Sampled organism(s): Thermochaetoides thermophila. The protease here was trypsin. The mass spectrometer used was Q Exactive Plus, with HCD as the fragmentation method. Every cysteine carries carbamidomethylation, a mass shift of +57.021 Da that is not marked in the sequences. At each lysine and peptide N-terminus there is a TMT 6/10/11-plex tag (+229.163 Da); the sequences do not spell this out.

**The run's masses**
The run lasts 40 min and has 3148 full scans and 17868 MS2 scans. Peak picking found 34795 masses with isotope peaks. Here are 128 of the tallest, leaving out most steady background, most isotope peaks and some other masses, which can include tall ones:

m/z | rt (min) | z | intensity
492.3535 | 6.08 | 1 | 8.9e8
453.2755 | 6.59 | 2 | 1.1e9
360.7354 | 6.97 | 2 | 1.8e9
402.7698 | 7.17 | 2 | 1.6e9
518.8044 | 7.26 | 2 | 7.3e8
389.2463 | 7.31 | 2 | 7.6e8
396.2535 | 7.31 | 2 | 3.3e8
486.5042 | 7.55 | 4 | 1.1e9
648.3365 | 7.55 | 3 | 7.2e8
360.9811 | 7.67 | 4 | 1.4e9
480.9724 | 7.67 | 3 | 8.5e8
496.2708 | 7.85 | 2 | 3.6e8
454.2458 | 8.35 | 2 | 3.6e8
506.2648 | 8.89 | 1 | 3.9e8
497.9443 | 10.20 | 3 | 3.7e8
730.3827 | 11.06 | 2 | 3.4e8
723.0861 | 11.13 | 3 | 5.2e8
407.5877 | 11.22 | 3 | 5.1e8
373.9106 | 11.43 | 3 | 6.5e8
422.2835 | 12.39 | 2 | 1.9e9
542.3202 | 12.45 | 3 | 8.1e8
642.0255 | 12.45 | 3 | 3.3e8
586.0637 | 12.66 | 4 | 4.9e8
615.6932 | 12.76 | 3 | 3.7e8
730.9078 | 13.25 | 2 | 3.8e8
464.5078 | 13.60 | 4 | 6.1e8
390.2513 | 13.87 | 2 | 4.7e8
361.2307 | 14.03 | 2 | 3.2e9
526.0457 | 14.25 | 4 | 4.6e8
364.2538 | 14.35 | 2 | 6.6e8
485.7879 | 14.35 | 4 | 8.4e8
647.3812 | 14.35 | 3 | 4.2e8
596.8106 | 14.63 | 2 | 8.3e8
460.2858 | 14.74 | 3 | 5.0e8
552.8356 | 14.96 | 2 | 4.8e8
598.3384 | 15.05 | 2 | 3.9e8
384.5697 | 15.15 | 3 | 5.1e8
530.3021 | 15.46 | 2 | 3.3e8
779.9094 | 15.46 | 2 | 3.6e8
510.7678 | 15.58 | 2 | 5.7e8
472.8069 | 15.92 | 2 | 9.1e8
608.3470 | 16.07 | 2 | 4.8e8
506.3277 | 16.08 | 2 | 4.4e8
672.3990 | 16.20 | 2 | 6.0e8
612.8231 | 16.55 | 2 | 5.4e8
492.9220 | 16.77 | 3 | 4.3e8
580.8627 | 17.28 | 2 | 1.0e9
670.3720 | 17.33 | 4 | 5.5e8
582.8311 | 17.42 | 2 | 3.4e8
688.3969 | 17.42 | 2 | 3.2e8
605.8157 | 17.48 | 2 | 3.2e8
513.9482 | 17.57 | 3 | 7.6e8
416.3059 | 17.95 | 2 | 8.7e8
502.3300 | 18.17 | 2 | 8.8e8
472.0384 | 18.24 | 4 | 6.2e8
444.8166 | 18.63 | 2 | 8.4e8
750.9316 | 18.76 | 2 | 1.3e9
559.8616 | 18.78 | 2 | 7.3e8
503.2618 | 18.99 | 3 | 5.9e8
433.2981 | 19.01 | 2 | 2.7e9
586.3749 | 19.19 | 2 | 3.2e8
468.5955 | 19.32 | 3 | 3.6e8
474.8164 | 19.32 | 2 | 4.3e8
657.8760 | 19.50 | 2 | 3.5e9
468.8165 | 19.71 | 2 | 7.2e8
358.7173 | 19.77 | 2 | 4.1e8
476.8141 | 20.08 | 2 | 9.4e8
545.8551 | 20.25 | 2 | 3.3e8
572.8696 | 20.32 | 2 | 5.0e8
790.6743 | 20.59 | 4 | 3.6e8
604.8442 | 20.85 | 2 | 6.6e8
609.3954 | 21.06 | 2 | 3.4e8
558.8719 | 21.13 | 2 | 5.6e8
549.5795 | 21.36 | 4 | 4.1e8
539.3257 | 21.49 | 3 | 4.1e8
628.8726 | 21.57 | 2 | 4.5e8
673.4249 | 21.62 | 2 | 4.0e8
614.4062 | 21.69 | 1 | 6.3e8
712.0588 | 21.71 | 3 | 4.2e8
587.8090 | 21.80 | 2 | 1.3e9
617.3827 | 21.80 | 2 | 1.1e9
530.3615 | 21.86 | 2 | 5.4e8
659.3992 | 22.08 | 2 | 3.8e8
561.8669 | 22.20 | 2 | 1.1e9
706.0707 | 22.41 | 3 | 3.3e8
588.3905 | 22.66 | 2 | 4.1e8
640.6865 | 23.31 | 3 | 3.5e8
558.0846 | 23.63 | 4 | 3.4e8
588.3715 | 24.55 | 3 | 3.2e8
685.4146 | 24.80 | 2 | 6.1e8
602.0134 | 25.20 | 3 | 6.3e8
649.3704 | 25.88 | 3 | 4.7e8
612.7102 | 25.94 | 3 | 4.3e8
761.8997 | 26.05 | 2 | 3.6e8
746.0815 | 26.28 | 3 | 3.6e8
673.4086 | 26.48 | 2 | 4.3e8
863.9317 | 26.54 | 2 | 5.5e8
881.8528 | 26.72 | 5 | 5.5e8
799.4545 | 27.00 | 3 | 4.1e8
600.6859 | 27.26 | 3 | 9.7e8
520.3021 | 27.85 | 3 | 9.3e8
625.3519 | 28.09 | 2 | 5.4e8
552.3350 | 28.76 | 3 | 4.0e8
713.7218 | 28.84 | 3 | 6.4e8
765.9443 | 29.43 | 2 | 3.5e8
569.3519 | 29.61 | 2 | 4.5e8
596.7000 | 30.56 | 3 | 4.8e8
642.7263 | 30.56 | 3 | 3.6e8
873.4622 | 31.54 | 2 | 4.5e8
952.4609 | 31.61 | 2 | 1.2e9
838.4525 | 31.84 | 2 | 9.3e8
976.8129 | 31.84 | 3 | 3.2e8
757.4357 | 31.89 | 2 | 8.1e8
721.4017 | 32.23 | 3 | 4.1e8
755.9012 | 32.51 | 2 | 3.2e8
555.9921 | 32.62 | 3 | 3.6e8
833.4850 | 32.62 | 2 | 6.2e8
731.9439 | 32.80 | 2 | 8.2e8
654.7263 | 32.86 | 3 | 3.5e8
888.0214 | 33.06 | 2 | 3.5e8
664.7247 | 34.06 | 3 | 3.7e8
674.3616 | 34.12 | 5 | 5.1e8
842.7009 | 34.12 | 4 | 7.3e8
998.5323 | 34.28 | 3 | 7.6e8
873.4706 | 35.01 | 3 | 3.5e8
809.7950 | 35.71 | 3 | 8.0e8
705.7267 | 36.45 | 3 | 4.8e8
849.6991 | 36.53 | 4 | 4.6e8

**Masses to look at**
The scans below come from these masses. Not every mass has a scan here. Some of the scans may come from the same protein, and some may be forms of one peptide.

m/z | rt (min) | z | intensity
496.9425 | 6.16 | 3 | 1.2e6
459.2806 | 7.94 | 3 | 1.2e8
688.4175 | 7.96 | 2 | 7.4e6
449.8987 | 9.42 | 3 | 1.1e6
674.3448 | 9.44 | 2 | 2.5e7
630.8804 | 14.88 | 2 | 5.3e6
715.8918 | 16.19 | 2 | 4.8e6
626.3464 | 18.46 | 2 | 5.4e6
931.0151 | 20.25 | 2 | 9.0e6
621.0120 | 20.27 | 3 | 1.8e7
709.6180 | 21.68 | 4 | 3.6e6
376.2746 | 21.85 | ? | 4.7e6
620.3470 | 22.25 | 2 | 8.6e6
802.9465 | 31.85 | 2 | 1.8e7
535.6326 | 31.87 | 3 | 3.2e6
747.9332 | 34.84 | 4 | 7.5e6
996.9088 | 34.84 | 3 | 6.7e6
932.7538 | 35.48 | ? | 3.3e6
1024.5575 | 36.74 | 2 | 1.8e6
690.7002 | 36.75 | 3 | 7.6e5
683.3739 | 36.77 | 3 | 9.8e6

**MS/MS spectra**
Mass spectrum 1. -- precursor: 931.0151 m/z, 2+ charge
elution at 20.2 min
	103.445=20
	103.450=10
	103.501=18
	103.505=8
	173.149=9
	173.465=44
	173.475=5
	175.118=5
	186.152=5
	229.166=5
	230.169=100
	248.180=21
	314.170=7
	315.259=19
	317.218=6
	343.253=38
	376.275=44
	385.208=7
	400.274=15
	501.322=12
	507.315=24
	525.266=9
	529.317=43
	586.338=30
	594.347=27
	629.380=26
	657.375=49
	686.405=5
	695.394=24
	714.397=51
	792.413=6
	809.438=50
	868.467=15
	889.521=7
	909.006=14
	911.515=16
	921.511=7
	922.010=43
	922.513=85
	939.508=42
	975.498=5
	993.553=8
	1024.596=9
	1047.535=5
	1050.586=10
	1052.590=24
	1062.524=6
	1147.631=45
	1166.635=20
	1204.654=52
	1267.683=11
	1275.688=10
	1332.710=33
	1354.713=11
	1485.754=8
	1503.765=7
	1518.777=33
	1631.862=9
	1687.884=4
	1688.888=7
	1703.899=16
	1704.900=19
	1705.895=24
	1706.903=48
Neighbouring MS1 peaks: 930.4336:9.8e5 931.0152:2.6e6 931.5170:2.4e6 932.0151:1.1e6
Peak assignments: 376.275 = y1 +K | 507.315 = y2 +M | 594.347 = y3 +S | 695.394 = y4 +T | 809.438 = y5 +N | 922.513 = y6 +I | 993.553 = y7 +A | 1050.586 = y8 +G | 1147.631 = y9 +P | 1204.654 = y10 +G | 1275.688 = y11 +A | 1332.710 = y12 +G | 1518.777 = y14 +GE | 343.253 = b1 +L | 400.274 = b2 +G | 529.317 = b3 +E | 586.338 = b4 +G | 657.375 = b5 +A | 714.397 = b6 +G | 868.467 = b8 +PG | 939.508 = b9 +A | 1052.590 = b10 +I | 1166.635 = b11 +N | 1267.683 = b12 +T | 1354.713 = b13 +S | 1485.754 = b14 +M | 792.413 = y5-17 | 315.259 = a1 | 501.322 = a3 | 629.380 = a5 | 686.405 = a6 | 911.515 = a9 | 1024.596 = a10 | 922.010 = precursor-18^2 | 230.169 = cleaved tag
Candidates, best first:
#1 LGEGAGPGAINTSMK [0.99]
Source protein: Eukaryotic translation initiation factor 6 (TIF6, G0S683, Chaetomium thermophilum)

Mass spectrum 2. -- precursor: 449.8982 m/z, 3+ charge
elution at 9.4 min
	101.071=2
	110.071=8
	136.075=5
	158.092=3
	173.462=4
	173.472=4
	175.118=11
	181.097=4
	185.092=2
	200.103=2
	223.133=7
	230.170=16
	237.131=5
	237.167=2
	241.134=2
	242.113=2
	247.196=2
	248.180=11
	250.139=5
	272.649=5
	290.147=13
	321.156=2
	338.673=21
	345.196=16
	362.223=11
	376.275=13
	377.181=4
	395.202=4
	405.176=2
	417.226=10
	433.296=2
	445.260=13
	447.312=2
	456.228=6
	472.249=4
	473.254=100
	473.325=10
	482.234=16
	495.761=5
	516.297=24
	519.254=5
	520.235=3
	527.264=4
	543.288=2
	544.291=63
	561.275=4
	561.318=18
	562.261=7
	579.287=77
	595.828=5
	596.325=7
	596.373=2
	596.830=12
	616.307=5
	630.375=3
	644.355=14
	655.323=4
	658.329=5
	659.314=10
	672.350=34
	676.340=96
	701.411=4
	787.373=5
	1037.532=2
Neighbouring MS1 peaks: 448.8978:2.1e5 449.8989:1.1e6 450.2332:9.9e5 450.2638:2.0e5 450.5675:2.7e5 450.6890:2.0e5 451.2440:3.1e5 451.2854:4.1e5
Peak assignments: 175.118 = y1 +R | 395.202 = y3 +GY | 482.234 = y4 +S | 579.287 = y5 +P | 290.147 = y5^2 | 676.340 = y6 +P | 338.673 = y6^2 | 345.196 = b1 +D | 473.254 = b2 +Q | 544.291 = b3 +A | 672.350 = b4 +Q | 158.092 = y1-17 | 321.156 = y2-17 | 561.275 = y5-18 | 562.261 = y5-17 | 658.329 = y6-18 | 659.314 = y6-17 | 787.373 = y7-17 | 456.228 = b2-17 | 527.264 = b3-17 | 655.323 = b4-17 | 445.260 = a2 | 516.297 = a3 | 644.355 = a4 | 185.092 = int(PS) | 200.103 = int(QA) | 242.113 = int(PSG) | 405.176 = int(PSGY) | 101.071 = imm(Q) | 136.075 = imm(Y) | 230.170 = cleaved tag
Candidates, best first:
#1 DQAQPPSGYR [0.99]
Source protein: Protein-lysine N-methyltransferase EFM4 (EFM4, G0S6J0, Chaetomium thermophilum)

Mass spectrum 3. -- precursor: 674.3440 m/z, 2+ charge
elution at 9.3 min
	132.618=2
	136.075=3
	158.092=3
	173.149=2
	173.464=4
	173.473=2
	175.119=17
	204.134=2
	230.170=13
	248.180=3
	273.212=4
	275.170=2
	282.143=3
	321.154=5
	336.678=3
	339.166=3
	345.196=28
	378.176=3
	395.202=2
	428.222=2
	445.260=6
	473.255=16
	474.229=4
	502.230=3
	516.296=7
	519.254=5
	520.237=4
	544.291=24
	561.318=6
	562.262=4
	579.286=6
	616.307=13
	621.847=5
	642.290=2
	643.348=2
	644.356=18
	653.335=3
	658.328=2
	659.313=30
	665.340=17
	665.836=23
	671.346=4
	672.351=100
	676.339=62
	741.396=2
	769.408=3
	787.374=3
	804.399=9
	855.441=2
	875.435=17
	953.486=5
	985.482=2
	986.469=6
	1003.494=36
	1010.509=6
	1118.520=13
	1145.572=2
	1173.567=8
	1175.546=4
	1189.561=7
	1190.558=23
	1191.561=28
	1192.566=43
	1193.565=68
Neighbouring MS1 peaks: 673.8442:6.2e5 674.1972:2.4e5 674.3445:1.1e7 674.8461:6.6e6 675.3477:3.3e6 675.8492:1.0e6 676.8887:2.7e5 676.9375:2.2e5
Same neutral mass as scan 2, at another charge and at about the same time. Recurring here: that scan's b1, b2, b3, b4, y1, y3, y5 and y6.
Peak assignments: 175.119 = y1 +R | 395.202 = y3 +GY | 579.286 = y5 +PS | 676.339 = y6 +P | 804.399 = y7 +Q | 875.435 = y8 +A | 1003.494 = y9 +Q | 345.196 = b1 +D | 473.255 = b2 +Q | 544.291 = b3 +A | 672.351 = b4 +Q | 769.408 = b5 +P | 953.486 = b7 +PS | 1010.509 = b8 +G | 1173.567 = b9 +Y | 158.092 = y1-17 | 321.154 = y2-17 | 378.176 = y3-17 | 562.262 = y5-17 | 658.328 = y6-18 | 659.313 = y6-17 | 787.374 = y7-17 | 985.482 = y9-18 | 986.469 = y9-17 | 445.260 = a2 | 516.296 = a3 | 644.356 = a4 | 1145.572 = a9 | 665.340 = precursor-18^2 | 665.836 = precursor-17^2 | 282.143 = int(PPS) | 339.166 = int(PPSG) | 502.230 = int(PPSGY) | 136.075 = imm(Y) | 230.170 = cleaved tag
Candidates, best first:
#1 DQAQPPSGYR [0.99]
Source protein: Protein-lysine N-methyltransferase EFM4 (EFM4, G0S6J0, Chaetomium thermophilum)

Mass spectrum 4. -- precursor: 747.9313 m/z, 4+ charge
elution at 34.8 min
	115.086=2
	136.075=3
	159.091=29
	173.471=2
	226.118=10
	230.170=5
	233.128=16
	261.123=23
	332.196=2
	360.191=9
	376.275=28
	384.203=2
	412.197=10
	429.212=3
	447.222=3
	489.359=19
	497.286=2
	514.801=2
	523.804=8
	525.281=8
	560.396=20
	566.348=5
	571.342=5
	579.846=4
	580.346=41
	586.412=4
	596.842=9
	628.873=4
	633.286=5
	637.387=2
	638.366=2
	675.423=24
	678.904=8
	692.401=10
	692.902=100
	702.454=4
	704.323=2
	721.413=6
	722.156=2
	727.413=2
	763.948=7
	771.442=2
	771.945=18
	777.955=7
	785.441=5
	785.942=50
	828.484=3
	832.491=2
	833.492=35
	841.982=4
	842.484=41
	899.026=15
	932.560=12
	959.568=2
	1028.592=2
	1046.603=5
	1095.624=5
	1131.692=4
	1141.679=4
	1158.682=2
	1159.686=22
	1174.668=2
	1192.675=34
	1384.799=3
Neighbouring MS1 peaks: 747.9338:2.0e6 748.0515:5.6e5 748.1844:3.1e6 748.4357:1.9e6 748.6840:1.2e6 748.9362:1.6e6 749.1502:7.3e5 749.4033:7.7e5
Peak assignments: 376.275 = y1 +K | 489.359 = y2 +L | 560.396 = y3 +A | 675.423 = y4 +D | 833.492 = y6 +SA | 932.560 = y7 +V | 1095.624 = y8 +Y | 1192.675 = y9 +P | 596.842 = y9^2 | 702.454 = b2 +KD | 959.568 = b4 +WA | 1046.603 = b5 +S | 523.804 = b5^2 | 1159.686 = b6 +I | 580.346 = b6^2 | 628.873 = b7^2 +P | 1384.799 = b8 +Q | 692.902 = b8^2 | 785.942 = b9^2 +W | 842.484 = b10^2 +L | 899.026 = b11^2 +I | 1174.668 = y9-18 | 1028.592 = b5-18 | 514.801 = b5-18^2 | 1141.679 = b6-18 | 571.342 = b6-18^2 | 1131.692 = a6 | 226.118 = int(PQ) | 233.128 = int(PY-28) | 261.123 = int(PY) | 360.191 = int(PYV) | 412.197 = int(PQW) | 447.222 = int(PYVS) | 525.281 = int(IPQW) | 633.286 = int(PYVSAD) | 638.366 = int(PQWLI) | 136.075 = imm(Y) | 159.091 = imm(W) | 230.170 = cleaved tag
Candidates, best first:
#1 KDWASIPQWLIPYVSADALK [0.99]
Source protein: Protein-lysine N-methyltransferase EFM4 (EFM4, G0S6J0, Chaetomium thermophilum)

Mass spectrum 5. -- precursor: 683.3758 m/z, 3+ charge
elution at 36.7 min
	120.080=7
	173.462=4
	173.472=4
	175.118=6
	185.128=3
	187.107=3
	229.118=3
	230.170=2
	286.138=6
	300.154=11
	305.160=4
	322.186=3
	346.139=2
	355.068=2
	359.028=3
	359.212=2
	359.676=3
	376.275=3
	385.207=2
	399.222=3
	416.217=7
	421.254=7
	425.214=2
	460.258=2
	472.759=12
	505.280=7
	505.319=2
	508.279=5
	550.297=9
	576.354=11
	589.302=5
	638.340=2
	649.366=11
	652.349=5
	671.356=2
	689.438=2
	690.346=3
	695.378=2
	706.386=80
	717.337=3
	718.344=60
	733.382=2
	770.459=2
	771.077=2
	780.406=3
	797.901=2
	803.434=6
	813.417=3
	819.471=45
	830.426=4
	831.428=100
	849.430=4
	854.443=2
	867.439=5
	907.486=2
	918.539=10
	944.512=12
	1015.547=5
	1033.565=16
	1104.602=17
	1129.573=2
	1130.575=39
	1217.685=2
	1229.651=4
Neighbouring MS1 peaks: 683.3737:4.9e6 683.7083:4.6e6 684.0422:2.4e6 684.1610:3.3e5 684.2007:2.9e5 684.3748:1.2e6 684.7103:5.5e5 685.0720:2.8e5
Peak assignments: 175.118 = y1 +R | 322.186 = y2 +F | 421.254 = y3 +V | 550.297 = y4 +E | 649.366 = y5 +V | 706.386 = y6 +G | 819.471 = y7 +L | 918.539 = y8 +V | 1033.565 = y9 +D | 1104.602 = y10 +A | 1217.685 = y11 +I | 359.212 = b1 +E | 460.258 = b2 +T | 589.302 = b3 +E | 718.344 = b4 +E | 831.428 = b5 +I | 944.512 = b6 +I | 1015.547 = b7 +A | 1130.575 = b8 +D | 1229.651 = b9 +V | 305.160 = y2-17 | 508.279 = y9-18^2 | 813.417 = b5-18 | 690.346 = a4 | 803.434 = a5 | 185.128 = int(IA) | 229.118 = int(VE) | 286.138 = int(ADV) | 300.154 = int(IAD) | 385.207 = int(DVLG) | 399.222 = int(IADV) | 120.080 = imm(F) | 230.170 = cleaved tag
Candidates, best first:
#1 ETEEIIADVLGVEVFR [0.99]
Source protein: Eukaryotic translation initiation factor 6 (TIF6, G0S683, Chaetomium thermophilum)

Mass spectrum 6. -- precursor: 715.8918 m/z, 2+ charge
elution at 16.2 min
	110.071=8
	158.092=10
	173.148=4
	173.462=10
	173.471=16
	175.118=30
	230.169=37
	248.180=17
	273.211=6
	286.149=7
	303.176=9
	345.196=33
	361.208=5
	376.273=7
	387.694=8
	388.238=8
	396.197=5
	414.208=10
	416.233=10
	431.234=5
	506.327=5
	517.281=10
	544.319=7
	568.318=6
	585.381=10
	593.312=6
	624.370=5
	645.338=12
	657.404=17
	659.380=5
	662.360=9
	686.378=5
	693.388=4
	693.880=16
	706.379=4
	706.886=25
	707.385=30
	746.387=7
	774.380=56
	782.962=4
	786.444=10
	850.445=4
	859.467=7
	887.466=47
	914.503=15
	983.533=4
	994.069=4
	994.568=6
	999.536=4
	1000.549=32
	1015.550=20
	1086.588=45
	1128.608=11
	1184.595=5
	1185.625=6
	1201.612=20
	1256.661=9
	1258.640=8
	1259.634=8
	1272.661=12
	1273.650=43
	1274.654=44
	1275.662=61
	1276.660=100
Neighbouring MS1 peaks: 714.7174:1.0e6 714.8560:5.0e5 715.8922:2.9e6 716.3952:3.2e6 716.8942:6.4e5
Peak assignments: 175.118 = y1 +R | 303.176 = y3 +GA | 431.234 = y4 +Q | 544.319 = y5 +I | 657.404 = y6 +I | 786.444 = y7 +E | 914.503 = y8 +Q | 1015.550 = y9 +T | 1086.588 = y10 +A | 345.196 = b1 +D | 416.233 = b2 +A | 517.281 = b3 +T | 645.338 = b4 +Q | 774.380 = b5 +E | 887.466 = b6 +I | 1000.549 = b7 +I | 1128.608 = b8 +Q | 1185.625 = b9 +G | 1256.661 = b10 +A | 158.092 = y1-17 | 286.149 = y3-17 | 414.208 = y4-17 | 388.238 = a2 | 746.387 = a5 | 859.467 = a6 | 706.886 = precursor-18^2 | 707.385 = precursor-17^2 | 230.169 = cleaved tag
Candidates, best first:
#1 DATQEIIQGAR [0.99]
Source protein: Uncharacterized protein (CTHT_0025230, G0S5X1, Chaetomium thermophilum)

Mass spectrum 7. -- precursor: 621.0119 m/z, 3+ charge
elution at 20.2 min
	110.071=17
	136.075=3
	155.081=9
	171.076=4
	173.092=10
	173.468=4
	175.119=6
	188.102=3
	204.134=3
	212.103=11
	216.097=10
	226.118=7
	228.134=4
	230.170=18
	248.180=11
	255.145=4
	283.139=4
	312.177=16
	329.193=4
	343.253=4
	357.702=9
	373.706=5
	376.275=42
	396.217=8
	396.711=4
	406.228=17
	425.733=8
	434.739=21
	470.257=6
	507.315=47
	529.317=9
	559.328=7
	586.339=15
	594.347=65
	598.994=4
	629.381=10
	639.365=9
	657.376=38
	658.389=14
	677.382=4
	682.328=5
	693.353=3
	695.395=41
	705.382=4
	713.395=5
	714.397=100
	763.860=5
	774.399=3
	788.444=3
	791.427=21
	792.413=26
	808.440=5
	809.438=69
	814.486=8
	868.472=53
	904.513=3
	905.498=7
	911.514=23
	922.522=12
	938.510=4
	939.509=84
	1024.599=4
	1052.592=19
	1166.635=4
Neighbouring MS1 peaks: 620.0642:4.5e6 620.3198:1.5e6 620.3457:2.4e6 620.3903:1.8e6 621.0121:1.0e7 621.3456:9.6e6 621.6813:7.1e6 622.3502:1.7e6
The same neutral mass as scan 1, at another charge and at about the same time. Recurring here: scan 1's b10, b11, y1, y2, y3, y4, y5 and y6.
Peak assignments: 376.275 = y1 +K | 507.315 = y2 +M | 594.347 = y3 +S | 695.395 = y4 +T | 809.438 = y5 +N | 922.522 = y6 +I | 343.253 = b1 +L | 529.317 = b3 +GE | 586.339 = b4 +G | 657.376 = b5 +A | 714.397 = b6 +G | 868.472 = b8 +PG | 939.509 = b9 +A | 1052.592 = b10 +I | 1166.635 = b11 +N | 677.382 = y4-18 | 791.427 = y5-18 | 792.413 = y5-17 | 396.217 = y5-18^2 | 396.711 = y5-17^2 | 904.513 = y6-18 | 905.498 = y6-17 | 639.365 = b5-18 | 629.381 = a5 | 911.514 = a9 | 1024.599 = a10 | 155.081 = int(GP) | 188.102 = int(NT-28) | 212.103 = int(GPG) | 216.097 = int(NT) | 226.118 = int(AGP) | 228.134 = int(IN) | 283.139 = int(GAGP) | 230.170 = cleaved tag
Candidates, best first:
#1 LGEGAGPGAINTSMK [0.99]
Source protein: Eukaryotic translation initiation factor 6 (TIF6, G0S683, Chaetomium thermophilum)

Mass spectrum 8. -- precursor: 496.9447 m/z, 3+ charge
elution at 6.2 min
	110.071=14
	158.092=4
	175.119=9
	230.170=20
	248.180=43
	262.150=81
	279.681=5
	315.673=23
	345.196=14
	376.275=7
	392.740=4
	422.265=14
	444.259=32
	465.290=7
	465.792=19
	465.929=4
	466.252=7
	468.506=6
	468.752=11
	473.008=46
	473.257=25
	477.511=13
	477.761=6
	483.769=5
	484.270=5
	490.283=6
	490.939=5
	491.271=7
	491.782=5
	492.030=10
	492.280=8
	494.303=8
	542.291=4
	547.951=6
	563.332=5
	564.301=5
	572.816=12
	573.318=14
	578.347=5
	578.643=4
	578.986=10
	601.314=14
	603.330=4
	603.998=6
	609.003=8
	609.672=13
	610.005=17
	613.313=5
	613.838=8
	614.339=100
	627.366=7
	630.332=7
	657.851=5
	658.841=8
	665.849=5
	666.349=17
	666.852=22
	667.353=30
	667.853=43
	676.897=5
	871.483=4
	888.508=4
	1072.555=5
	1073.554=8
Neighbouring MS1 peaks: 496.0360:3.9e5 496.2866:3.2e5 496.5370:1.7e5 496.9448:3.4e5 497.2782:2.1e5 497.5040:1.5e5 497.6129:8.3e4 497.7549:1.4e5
Peak assignments: 175.119 = y1 +R | 262.150 = y2 +S | 888.508 = y6 | 572.816 = y8^2 +QQ | 345.196 = b1 +D | 473.257 = b2 +Q | 601.314 = b3 +Q | 614.339 = b7^2 | 657.851 = b8^2 +S | 158.092 = y1-17 | 871.483 = y6-17 | 564.301 = y8-17^2 | 573.318 = a3 | 490.939 = precursor-18^3 | 491.271 = precursor-17^3 | 627.366 = int(PGKD) | 230.170 = cleaved tag
Candidates, best first:
#1 DQQPGKDSR [0.40]
Source protein: Protein-lysine N-methyltransferase EFM4 (EFM4, G0S6J0, Chaetomium thermophilum), if the peptide is right

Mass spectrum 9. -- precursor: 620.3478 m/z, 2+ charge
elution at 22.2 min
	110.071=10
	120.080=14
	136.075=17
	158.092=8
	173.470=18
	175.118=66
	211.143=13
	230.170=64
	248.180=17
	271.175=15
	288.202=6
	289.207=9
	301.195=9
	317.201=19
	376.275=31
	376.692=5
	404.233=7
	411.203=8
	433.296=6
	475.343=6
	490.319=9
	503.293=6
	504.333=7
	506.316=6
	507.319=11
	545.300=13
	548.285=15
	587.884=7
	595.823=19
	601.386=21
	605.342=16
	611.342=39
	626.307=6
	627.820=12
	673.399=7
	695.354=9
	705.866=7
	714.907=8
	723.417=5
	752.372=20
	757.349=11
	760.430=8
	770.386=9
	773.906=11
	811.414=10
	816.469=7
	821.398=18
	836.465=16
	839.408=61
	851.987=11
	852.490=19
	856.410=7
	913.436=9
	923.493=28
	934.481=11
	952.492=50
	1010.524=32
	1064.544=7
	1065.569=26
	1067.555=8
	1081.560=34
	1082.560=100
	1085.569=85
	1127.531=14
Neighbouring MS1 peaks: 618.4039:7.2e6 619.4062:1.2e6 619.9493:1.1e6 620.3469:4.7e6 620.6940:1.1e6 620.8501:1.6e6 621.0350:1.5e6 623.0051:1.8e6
Peak assignments: 175.118 = y1 +R | 288.202 = y2 +L | 836.465 = y8 | 923.493 = y9 +S | 317.201 = b1 +S | 404.233 = b2 +S | 548.285 = b4 +GS | 695.354 = b5 +F | 752.372 = b6 +G | 839.408 = b7 +S | 952.492 = b8 +L | 1065.569 = b9 +L | 158.092 = y1-17 | 271.175 = y2-17 | 821.398 = b7-18 | 934.481 = b8-18 | 289.207 = a1 | 811.414 = a7 | 611.342 = precursor-18^2 | 120.080 = imm(F) | 230.170 = cleaved tag
Candidates, best first:
#1 SSGSFGSLLR [0.99]
Source protein: Putative autophagy protein (CTHT_0002060, G0RZ84, Chaetomium thermophilum)

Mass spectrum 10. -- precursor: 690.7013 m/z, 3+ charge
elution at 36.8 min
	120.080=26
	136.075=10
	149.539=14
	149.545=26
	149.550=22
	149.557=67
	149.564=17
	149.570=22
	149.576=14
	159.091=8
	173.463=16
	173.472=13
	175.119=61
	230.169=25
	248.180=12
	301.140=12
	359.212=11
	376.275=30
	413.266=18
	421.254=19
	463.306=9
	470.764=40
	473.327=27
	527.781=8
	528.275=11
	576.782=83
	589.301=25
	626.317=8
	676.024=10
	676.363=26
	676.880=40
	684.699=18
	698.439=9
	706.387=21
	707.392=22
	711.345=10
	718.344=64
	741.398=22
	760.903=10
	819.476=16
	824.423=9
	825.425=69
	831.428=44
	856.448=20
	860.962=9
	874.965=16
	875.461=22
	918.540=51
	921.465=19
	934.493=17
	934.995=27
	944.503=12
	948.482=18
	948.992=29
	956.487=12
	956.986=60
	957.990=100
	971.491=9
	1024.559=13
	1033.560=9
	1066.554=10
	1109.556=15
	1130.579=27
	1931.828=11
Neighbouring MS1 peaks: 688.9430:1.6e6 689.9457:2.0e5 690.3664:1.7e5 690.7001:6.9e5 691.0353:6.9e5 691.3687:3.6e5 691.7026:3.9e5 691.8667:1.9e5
Compared with scan 5, the neutral mass is about 21.98 Da heavier. The peaks in common include that scan's b4, b5, b6, y1, y3, y6, y7 and y8.
Peak assignments: 175.119 = y1 +R | 421.254 = y3 +VF | 706.387 = y6 +GVE | 819.476 = y7 +L | 918.540 = y8 +V | 528.275 = y9^2 +D(na) | 676.880 = y12^2 +IIA | 741.398 = y13^2 +E | 856.448 = y15^2 +TE | 359.212 = b1 +E | 589.301 = b3 +TE | 718.344 = b4 +E | 831.428 = b5 +I | 944.503 = b6 +I | 1109.556 = y10-17 | 684.699 = precursor-18^3 | 120.080 = imm(F) | 230.169 = cleaved tag
Candidates, best first:
#1 ETEEIIADVLGVEVFR, carrying a sodium ion in place of a proton (+21.982 Da) at an undetermined site [0.90]
Source protein: Eukaryotic translation initiation factor 6 (TIF6, G0S683, Chaetomium thermophilum)

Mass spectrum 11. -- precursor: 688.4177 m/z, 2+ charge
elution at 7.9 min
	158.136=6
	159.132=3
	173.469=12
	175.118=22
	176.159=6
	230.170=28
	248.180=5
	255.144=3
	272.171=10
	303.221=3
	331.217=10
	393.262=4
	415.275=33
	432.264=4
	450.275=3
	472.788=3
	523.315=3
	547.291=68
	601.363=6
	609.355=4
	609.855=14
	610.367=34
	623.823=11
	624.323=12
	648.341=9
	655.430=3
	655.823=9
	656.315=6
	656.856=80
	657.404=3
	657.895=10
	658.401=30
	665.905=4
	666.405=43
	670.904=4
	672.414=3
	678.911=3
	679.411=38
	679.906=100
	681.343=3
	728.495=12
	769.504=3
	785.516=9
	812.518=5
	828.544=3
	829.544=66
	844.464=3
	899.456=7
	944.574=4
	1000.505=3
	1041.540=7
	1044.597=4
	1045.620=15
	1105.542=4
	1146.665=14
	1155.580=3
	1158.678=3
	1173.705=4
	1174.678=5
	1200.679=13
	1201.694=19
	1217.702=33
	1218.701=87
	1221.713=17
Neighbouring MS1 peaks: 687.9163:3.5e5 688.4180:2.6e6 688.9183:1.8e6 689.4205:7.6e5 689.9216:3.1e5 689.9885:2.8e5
Peak assignments: 175.118 = y1 +R | 728.495 = y4 +PVK | 829.544 = y5 +T | 415.275 = y5^2 | 944.574 = y6 +D | 472.788 = y6^2 | 1045.620 = y7 +T | 523.315 = y7^2 | 331.217 = b1 +T | 432.264 = b2 +T | 547.291 = b3 +D | 648.341 = b4 +T | 844.464 = b6 +PV | 601.363 = b7^2 +K | 812.518 = y5-17 | 303.221 = a1 | 679.411 = precursor-18^2 | 679.906 = precursor-17^2 | 655.430 = int(TPVK) | 230.170 = cleaved tag
Candidates, best first:
#1 TTDTPVKR [0.99]
Source protein: Uncharacterized protein (CTHT_0060070, G0SEX8, Chaetomium thermophilum)

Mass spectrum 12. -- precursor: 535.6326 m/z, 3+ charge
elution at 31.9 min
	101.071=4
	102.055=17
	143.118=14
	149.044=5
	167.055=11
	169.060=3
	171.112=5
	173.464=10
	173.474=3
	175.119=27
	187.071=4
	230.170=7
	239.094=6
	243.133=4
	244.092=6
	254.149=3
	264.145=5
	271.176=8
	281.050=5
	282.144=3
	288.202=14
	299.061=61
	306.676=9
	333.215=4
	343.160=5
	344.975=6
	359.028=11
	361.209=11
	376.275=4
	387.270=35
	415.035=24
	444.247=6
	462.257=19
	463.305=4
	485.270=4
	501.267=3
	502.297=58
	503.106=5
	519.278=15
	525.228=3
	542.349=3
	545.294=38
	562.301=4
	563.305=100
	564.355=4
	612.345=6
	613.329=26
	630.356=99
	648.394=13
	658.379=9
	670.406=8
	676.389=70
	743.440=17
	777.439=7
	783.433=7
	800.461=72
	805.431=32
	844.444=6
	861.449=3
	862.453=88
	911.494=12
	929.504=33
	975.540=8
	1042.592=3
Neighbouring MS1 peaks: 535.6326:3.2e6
Peak assignments: 175.119 = y1 +R | 288.202 = y2 +L | 387.270 = y3 +V | 502.297 = y4 +D | 630.356 = y5 +Q | 743.440 = y6 +L | 800.461 = y7 +G | 929.504 = y8 +E | 1042.592 = y9 +L | 361.209 = b1 +M | 462.257 = b2 +T | 563.305 = b3 +T | 676.389 = b4 +L | 805.431 = b5 +E | 862.453 = b6 +G | 975.540 = b7 +L | 271.176 = y2-17 | 485.270 = y4-17 | 612.345 = y5-18 | 613.329 = y5-17 | 306.676 = y5-18^2 | 783.433 = y7-17 | 911.494 = y8-18 | 444.247 = b2-18 | 545.294 = b3-18 | 658.379 = b4-18 | 844.444 = b6-18 | 333.215 = a1 | 648.394 = a4 | 777.439 = a5 | 143.118 = int(GL-28) | 169.060 = int(EG-18) | 171.112 = int(GL) | 187.071 = int(EG) | 243.133 = int(LE) | 244.092 = int(QD) | 343.160 = int(QDV) | 101.071 = imm(Q) | 102.055 = imm(E) | 230.170 = cleaved tag
Candidates, best first:
#1 MTTLEGLQDVLR [0.99]
Source protein: Protein-lysine N-methyltransferase EFM4 (EFM4, G0S6J0, Chaetomium thermophilum)

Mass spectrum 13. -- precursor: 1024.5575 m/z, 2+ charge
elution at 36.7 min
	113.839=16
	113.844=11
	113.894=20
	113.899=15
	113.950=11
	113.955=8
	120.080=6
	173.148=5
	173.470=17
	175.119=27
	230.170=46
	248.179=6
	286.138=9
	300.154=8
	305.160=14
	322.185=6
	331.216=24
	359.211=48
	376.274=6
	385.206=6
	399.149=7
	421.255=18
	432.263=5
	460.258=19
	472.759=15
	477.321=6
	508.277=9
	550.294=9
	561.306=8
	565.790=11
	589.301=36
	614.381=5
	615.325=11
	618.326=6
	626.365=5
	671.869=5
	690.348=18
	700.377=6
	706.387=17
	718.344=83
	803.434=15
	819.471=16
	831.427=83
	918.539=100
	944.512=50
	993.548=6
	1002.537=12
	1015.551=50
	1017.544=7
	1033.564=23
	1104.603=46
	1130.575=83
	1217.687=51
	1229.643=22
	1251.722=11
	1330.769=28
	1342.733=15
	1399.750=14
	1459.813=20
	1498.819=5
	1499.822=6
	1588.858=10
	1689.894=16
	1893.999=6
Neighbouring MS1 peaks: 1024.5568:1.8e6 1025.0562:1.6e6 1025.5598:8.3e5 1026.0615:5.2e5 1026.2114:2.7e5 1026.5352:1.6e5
The same neutral mass as scan 5, at another charge and at about the same time. Shared peaks include that scan's y3, y4, y6, y7, y8, y9, y10 and y11.
Peak assignments: 175.119 = y1 +R | 322.185 = y2 +F | 421.255 = y3 +V | 550.294 = y4 +E | 706.387 = y6 +GV | 819.471 = y7 +L | 918.539 = y8 +V | 1033.564 = y9 +D | 1104.603 = y10 +A | 1217.687 = y11 +I | 1330.769 = y12 +I | 1459.813 = y13 +E | 1588.858 = y14 +E | 1689.894 = y15 +T | 359.211 = b1 +E | 460.258 = b2 +T | 589.301 = b3 +E | 718.344 = b4 +E | 831.427 = b5 +I | 944.512 = b6 +I | 1015.551 = b7 +A | 1130.575 = b8 +D | 1229.643 = b9 +V | 1342.733 = b10 +L | 1399.750 = b11 +G | 1498.819 = b12 +V | 305.160 = y2-17 | 508.277 = y9-18^2 | 331.216 = a1 | 432.263 = a2 | 561.306 = a3 | 690.348 = a4 | 803.434 = a5 | 286.138 = int(ADV) | 300.154 = int(IAD) | 385.206 = int(DVLG) | 120.080 = imm(F) | 230.170 = cleaved tag | 1499.822 = b12 isotope
Candidates, best first:
#1 ETEEIIADVLGVEVFR [0.99]
Source protein: Eukaryotic translation initiation factor 6 (TIF6, G0S683, Chaetomium thermophilum)

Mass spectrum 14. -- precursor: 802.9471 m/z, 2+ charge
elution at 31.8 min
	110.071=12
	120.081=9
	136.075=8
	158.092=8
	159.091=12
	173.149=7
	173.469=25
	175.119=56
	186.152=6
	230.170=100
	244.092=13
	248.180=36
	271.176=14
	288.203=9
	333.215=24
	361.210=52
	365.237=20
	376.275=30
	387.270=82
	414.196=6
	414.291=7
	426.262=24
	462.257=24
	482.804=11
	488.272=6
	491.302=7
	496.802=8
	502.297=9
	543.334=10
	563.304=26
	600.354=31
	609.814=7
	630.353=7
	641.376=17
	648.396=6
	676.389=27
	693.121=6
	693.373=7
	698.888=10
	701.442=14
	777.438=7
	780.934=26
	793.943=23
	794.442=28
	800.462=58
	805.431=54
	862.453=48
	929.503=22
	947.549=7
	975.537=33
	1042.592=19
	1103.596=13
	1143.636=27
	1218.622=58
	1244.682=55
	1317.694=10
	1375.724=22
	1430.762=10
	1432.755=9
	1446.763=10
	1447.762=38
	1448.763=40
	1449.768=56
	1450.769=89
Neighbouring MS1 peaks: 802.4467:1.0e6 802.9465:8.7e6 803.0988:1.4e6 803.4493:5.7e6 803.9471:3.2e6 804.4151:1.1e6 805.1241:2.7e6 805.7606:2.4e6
Same neutral mass as scan 12, at another charge and at about the same time. The peaks in common include scan 12's y1, y2, y3, y4, y5, y7, y8 and y9.
Peak assignments: 175.119 = y1 +R | 288.203 = y2 +L | 387.270 = y3 +V | 502.297 = y4 +D | 630.353 = y5 +Q | 800.462 = y7 +GL | 929.503 = y8 +E | 1042.592 = y9 +L | 1143.636 = y10 +T | 1244.682 = y11 +T | 361.210 = b1 +M | 462.257 = b2 +T | 563.304 = b3 +T | 676.389 = b4 +L | 805.431 = b5 +E | 862.453 = b6 +G | 975.537 = b7 +L | 1103.596 = b8 +Q | 1218.622 = b9 +D | 1317.694 = b10 +V | 1430.762 = b11 +L | 158.092 = y1-17 | 271.176 = y2-17 | 333.215 = a1 | 648.396 = a4 | 777.438 = a5 | 793.943 = precursor-18^2 | 244.092 = int(QD) | 414.196 = int(GLQD) | 230.170 = cleaved tag | 794.442 = precursor-18^2 isotope
Candidates, best first:
#1 MTTLEGLQDVLR [0.99]
Source protein: Protein-lysine N-methyltransferase EFM4 (EFM4, G0S6J0, Chaetomium thermophilum)

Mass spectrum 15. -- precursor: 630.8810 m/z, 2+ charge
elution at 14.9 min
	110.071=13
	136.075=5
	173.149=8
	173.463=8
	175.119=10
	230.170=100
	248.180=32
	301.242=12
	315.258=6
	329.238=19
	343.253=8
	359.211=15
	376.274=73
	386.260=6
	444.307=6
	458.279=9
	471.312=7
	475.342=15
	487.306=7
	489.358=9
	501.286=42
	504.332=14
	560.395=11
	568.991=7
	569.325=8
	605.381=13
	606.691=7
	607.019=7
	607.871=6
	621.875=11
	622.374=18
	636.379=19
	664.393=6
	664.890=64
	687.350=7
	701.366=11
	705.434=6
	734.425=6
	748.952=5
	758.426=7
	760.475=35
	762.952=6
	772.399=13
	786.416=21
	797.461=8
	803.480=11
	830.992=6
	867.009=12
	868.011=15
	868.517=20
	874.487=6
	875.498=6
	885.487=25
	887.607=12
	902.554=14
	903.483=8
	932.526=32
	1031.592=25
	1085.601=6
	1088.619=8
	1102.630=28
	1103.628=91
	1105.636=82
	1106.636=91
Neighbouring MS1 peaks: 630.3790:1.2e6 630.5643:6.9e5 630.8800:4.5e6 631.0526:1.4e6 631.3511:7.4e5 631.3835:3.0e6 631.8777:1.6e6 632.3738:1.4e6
Peak assignments: 376.274 = y1 +K | 475.342 = y2 +V | 760.475 = y5 +EGV | 875.498 = y6 +D | 932.526 = y7 +G | 329.238 = b1 +V | 386.260 = b2 +G | 501.286 = b3 +D | 687.350 = b5 +EG | 786.416 = b6 +V | 885.487 = b7 +V | 301.242 = a1 | 758.426 = a6 | 621.875 = precursor-18^2 | 230.170 = cleaved tag
Candidates, best first:
#1 VGDEGVVK [0.75]
Source protein: methionyl-tRNA formyltransferase (CTHT_0063170, G0SEB6, Chaetomium thermophilum), if the peptide is right

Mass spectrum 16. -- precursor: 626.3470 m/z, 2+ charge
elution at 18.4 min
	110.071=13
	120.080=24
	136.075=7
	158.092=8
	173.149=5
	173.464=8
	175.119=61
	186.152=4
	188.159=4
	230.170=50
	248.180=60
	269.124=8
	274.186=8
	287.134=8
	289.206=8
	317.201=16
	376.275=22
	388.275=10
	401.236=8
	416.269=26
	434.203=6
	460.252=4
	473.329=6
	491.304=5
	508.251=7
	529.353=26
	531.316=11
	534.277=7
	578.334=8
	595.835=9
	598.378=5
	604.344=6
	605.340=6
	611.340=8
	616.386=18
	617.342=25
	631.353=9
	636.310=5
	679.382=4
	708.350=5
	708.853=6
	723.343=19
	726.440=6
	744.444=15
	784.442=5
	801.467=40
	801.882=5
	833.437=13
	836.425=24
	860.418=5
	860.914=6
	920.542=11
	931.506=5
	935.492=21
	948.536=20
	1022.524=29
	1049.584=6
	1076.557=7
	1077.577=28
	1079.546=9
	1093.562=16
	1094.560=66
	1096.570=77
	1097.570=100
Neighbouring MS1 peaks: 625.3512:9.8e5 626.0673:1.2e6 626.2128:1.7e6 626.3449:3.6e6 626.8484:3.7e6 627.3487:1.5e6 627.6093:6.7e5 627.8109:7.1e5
Peak assignments: 175.119 = y1 +R | 508.251 = y4 +GFE | 636.310 = y5 +Q | 723.343 = y6 +S | 836.425 = y7 +L | 935.492 = y8 +V | 317.201 = b1 +S | 416.269 = b2 +V | 529.353 = b3 +L | 616.386 = b4 +S | 744.444 = b5 +Q | 801.467 = b6 +G | 948.536 = b7 +F | 1077.577 = b8 +E | 158.092 = y1-17 | 287.134 = y2-17 | 434.203 = y3-17 | 598.378 = b4-18 | 726.440 = b5-18 | 784.442 = b6-17 | 931.506 = b7-17 | 289.206 = a1 | 388.275 = a2 | 920.542 = a7 | 1049.584 = a8 | 617.342 = precursor-18^2 | 120.080 = imm(F) | 230.170 = cleaved tag
Candidates, best first:
#1 SVLSQGFER [0.99]
Source protein: P-type Ca(2+) transporter (CTHT_0056630, G0SCB5, Chaetomium thermophilum)

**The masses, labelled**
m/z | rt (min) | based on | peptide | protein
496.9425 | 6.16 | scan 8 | DQQPGKDSR (only a guess) | EFM4, if the peptide is right
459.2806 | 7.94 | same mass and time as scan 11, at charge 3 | TTDTPVKR | Uncharacterized protein (G0SEX8)
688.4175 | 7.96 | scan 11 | TTDTPVKR | Uncharacterized protein (G0SEX8)
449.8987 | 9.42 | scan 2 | DQAQPPSGYR | EFM4
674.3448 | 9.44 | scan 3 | DQAQPPSGYR | EFM4
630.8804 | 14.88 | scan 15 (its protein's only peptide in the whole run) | VGDEGVVK (uncertain) | methionyl-tRNA formyltransferase (G0SEB6), if the peptide is right (rests on one peptide)
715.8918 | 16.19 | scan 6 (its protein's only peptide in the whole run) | DATQEIIQGAR | Uncharacterized protein (G0S5X1) (rests on one peptide)
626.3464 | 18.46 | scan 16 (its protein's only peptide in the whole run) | SVLSQGFER | P-type Ca(2+) transporter (G0SCB5) (rests on one peptide)
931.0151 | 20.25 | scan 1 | LGEGAGPGAINTSMK | TIF6
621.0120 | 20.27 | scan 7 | LGEGAGPGAINTSMK | TIF6
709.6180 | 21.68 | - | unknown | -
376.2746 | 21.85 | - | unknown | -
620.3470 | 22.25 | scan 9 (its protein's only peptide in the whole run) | SSGSFGSLLR | Putative autophagy protein (G0RZ84) (rests on one peptide)
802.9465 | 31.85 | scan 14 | MTTLEGLQDVLR | EFM4
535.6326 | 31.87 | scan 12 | MTTLEGLQDVLR | EFM4
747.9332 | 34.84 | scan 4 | KDWASIPQWLIPYVSADALK | EFM4
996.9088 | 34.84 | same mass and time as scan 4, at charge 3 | KDWASIPQWLIPYVSADALK | EFM4
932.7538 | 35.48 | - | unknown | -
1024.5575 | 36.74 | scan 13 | ETEEIIADVLGVEVFR | TIF6
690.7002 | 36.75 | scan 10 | ETEEIIADVLGVEVFR and a sodium ion in place of a proton (+21.982 Da), position not fixed by the fragments | TIF6
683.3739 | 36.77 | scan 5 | ETEEIIADVLGVEVFR | TIF6

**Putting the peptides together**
- Scans 1, 5, 7, 10 and 13: 2 peptides of Eukaryotic translation initiation factor 6 (TIF6, G0S683, Chaetomium thermophilum). These scans cover residues 124-139 and 224-238 of its 246 residues.
- Scans 2, 3, 4, 12 and 14: 3 peptides of Protein-lysine N-methyltransferase EFM4 (EFM4, G0S6J0, Chaetomium thermophilum). These scans cover residues 558-567, 696-715 and 785-796 of its 1237 residues. Scan 8 may belong here too.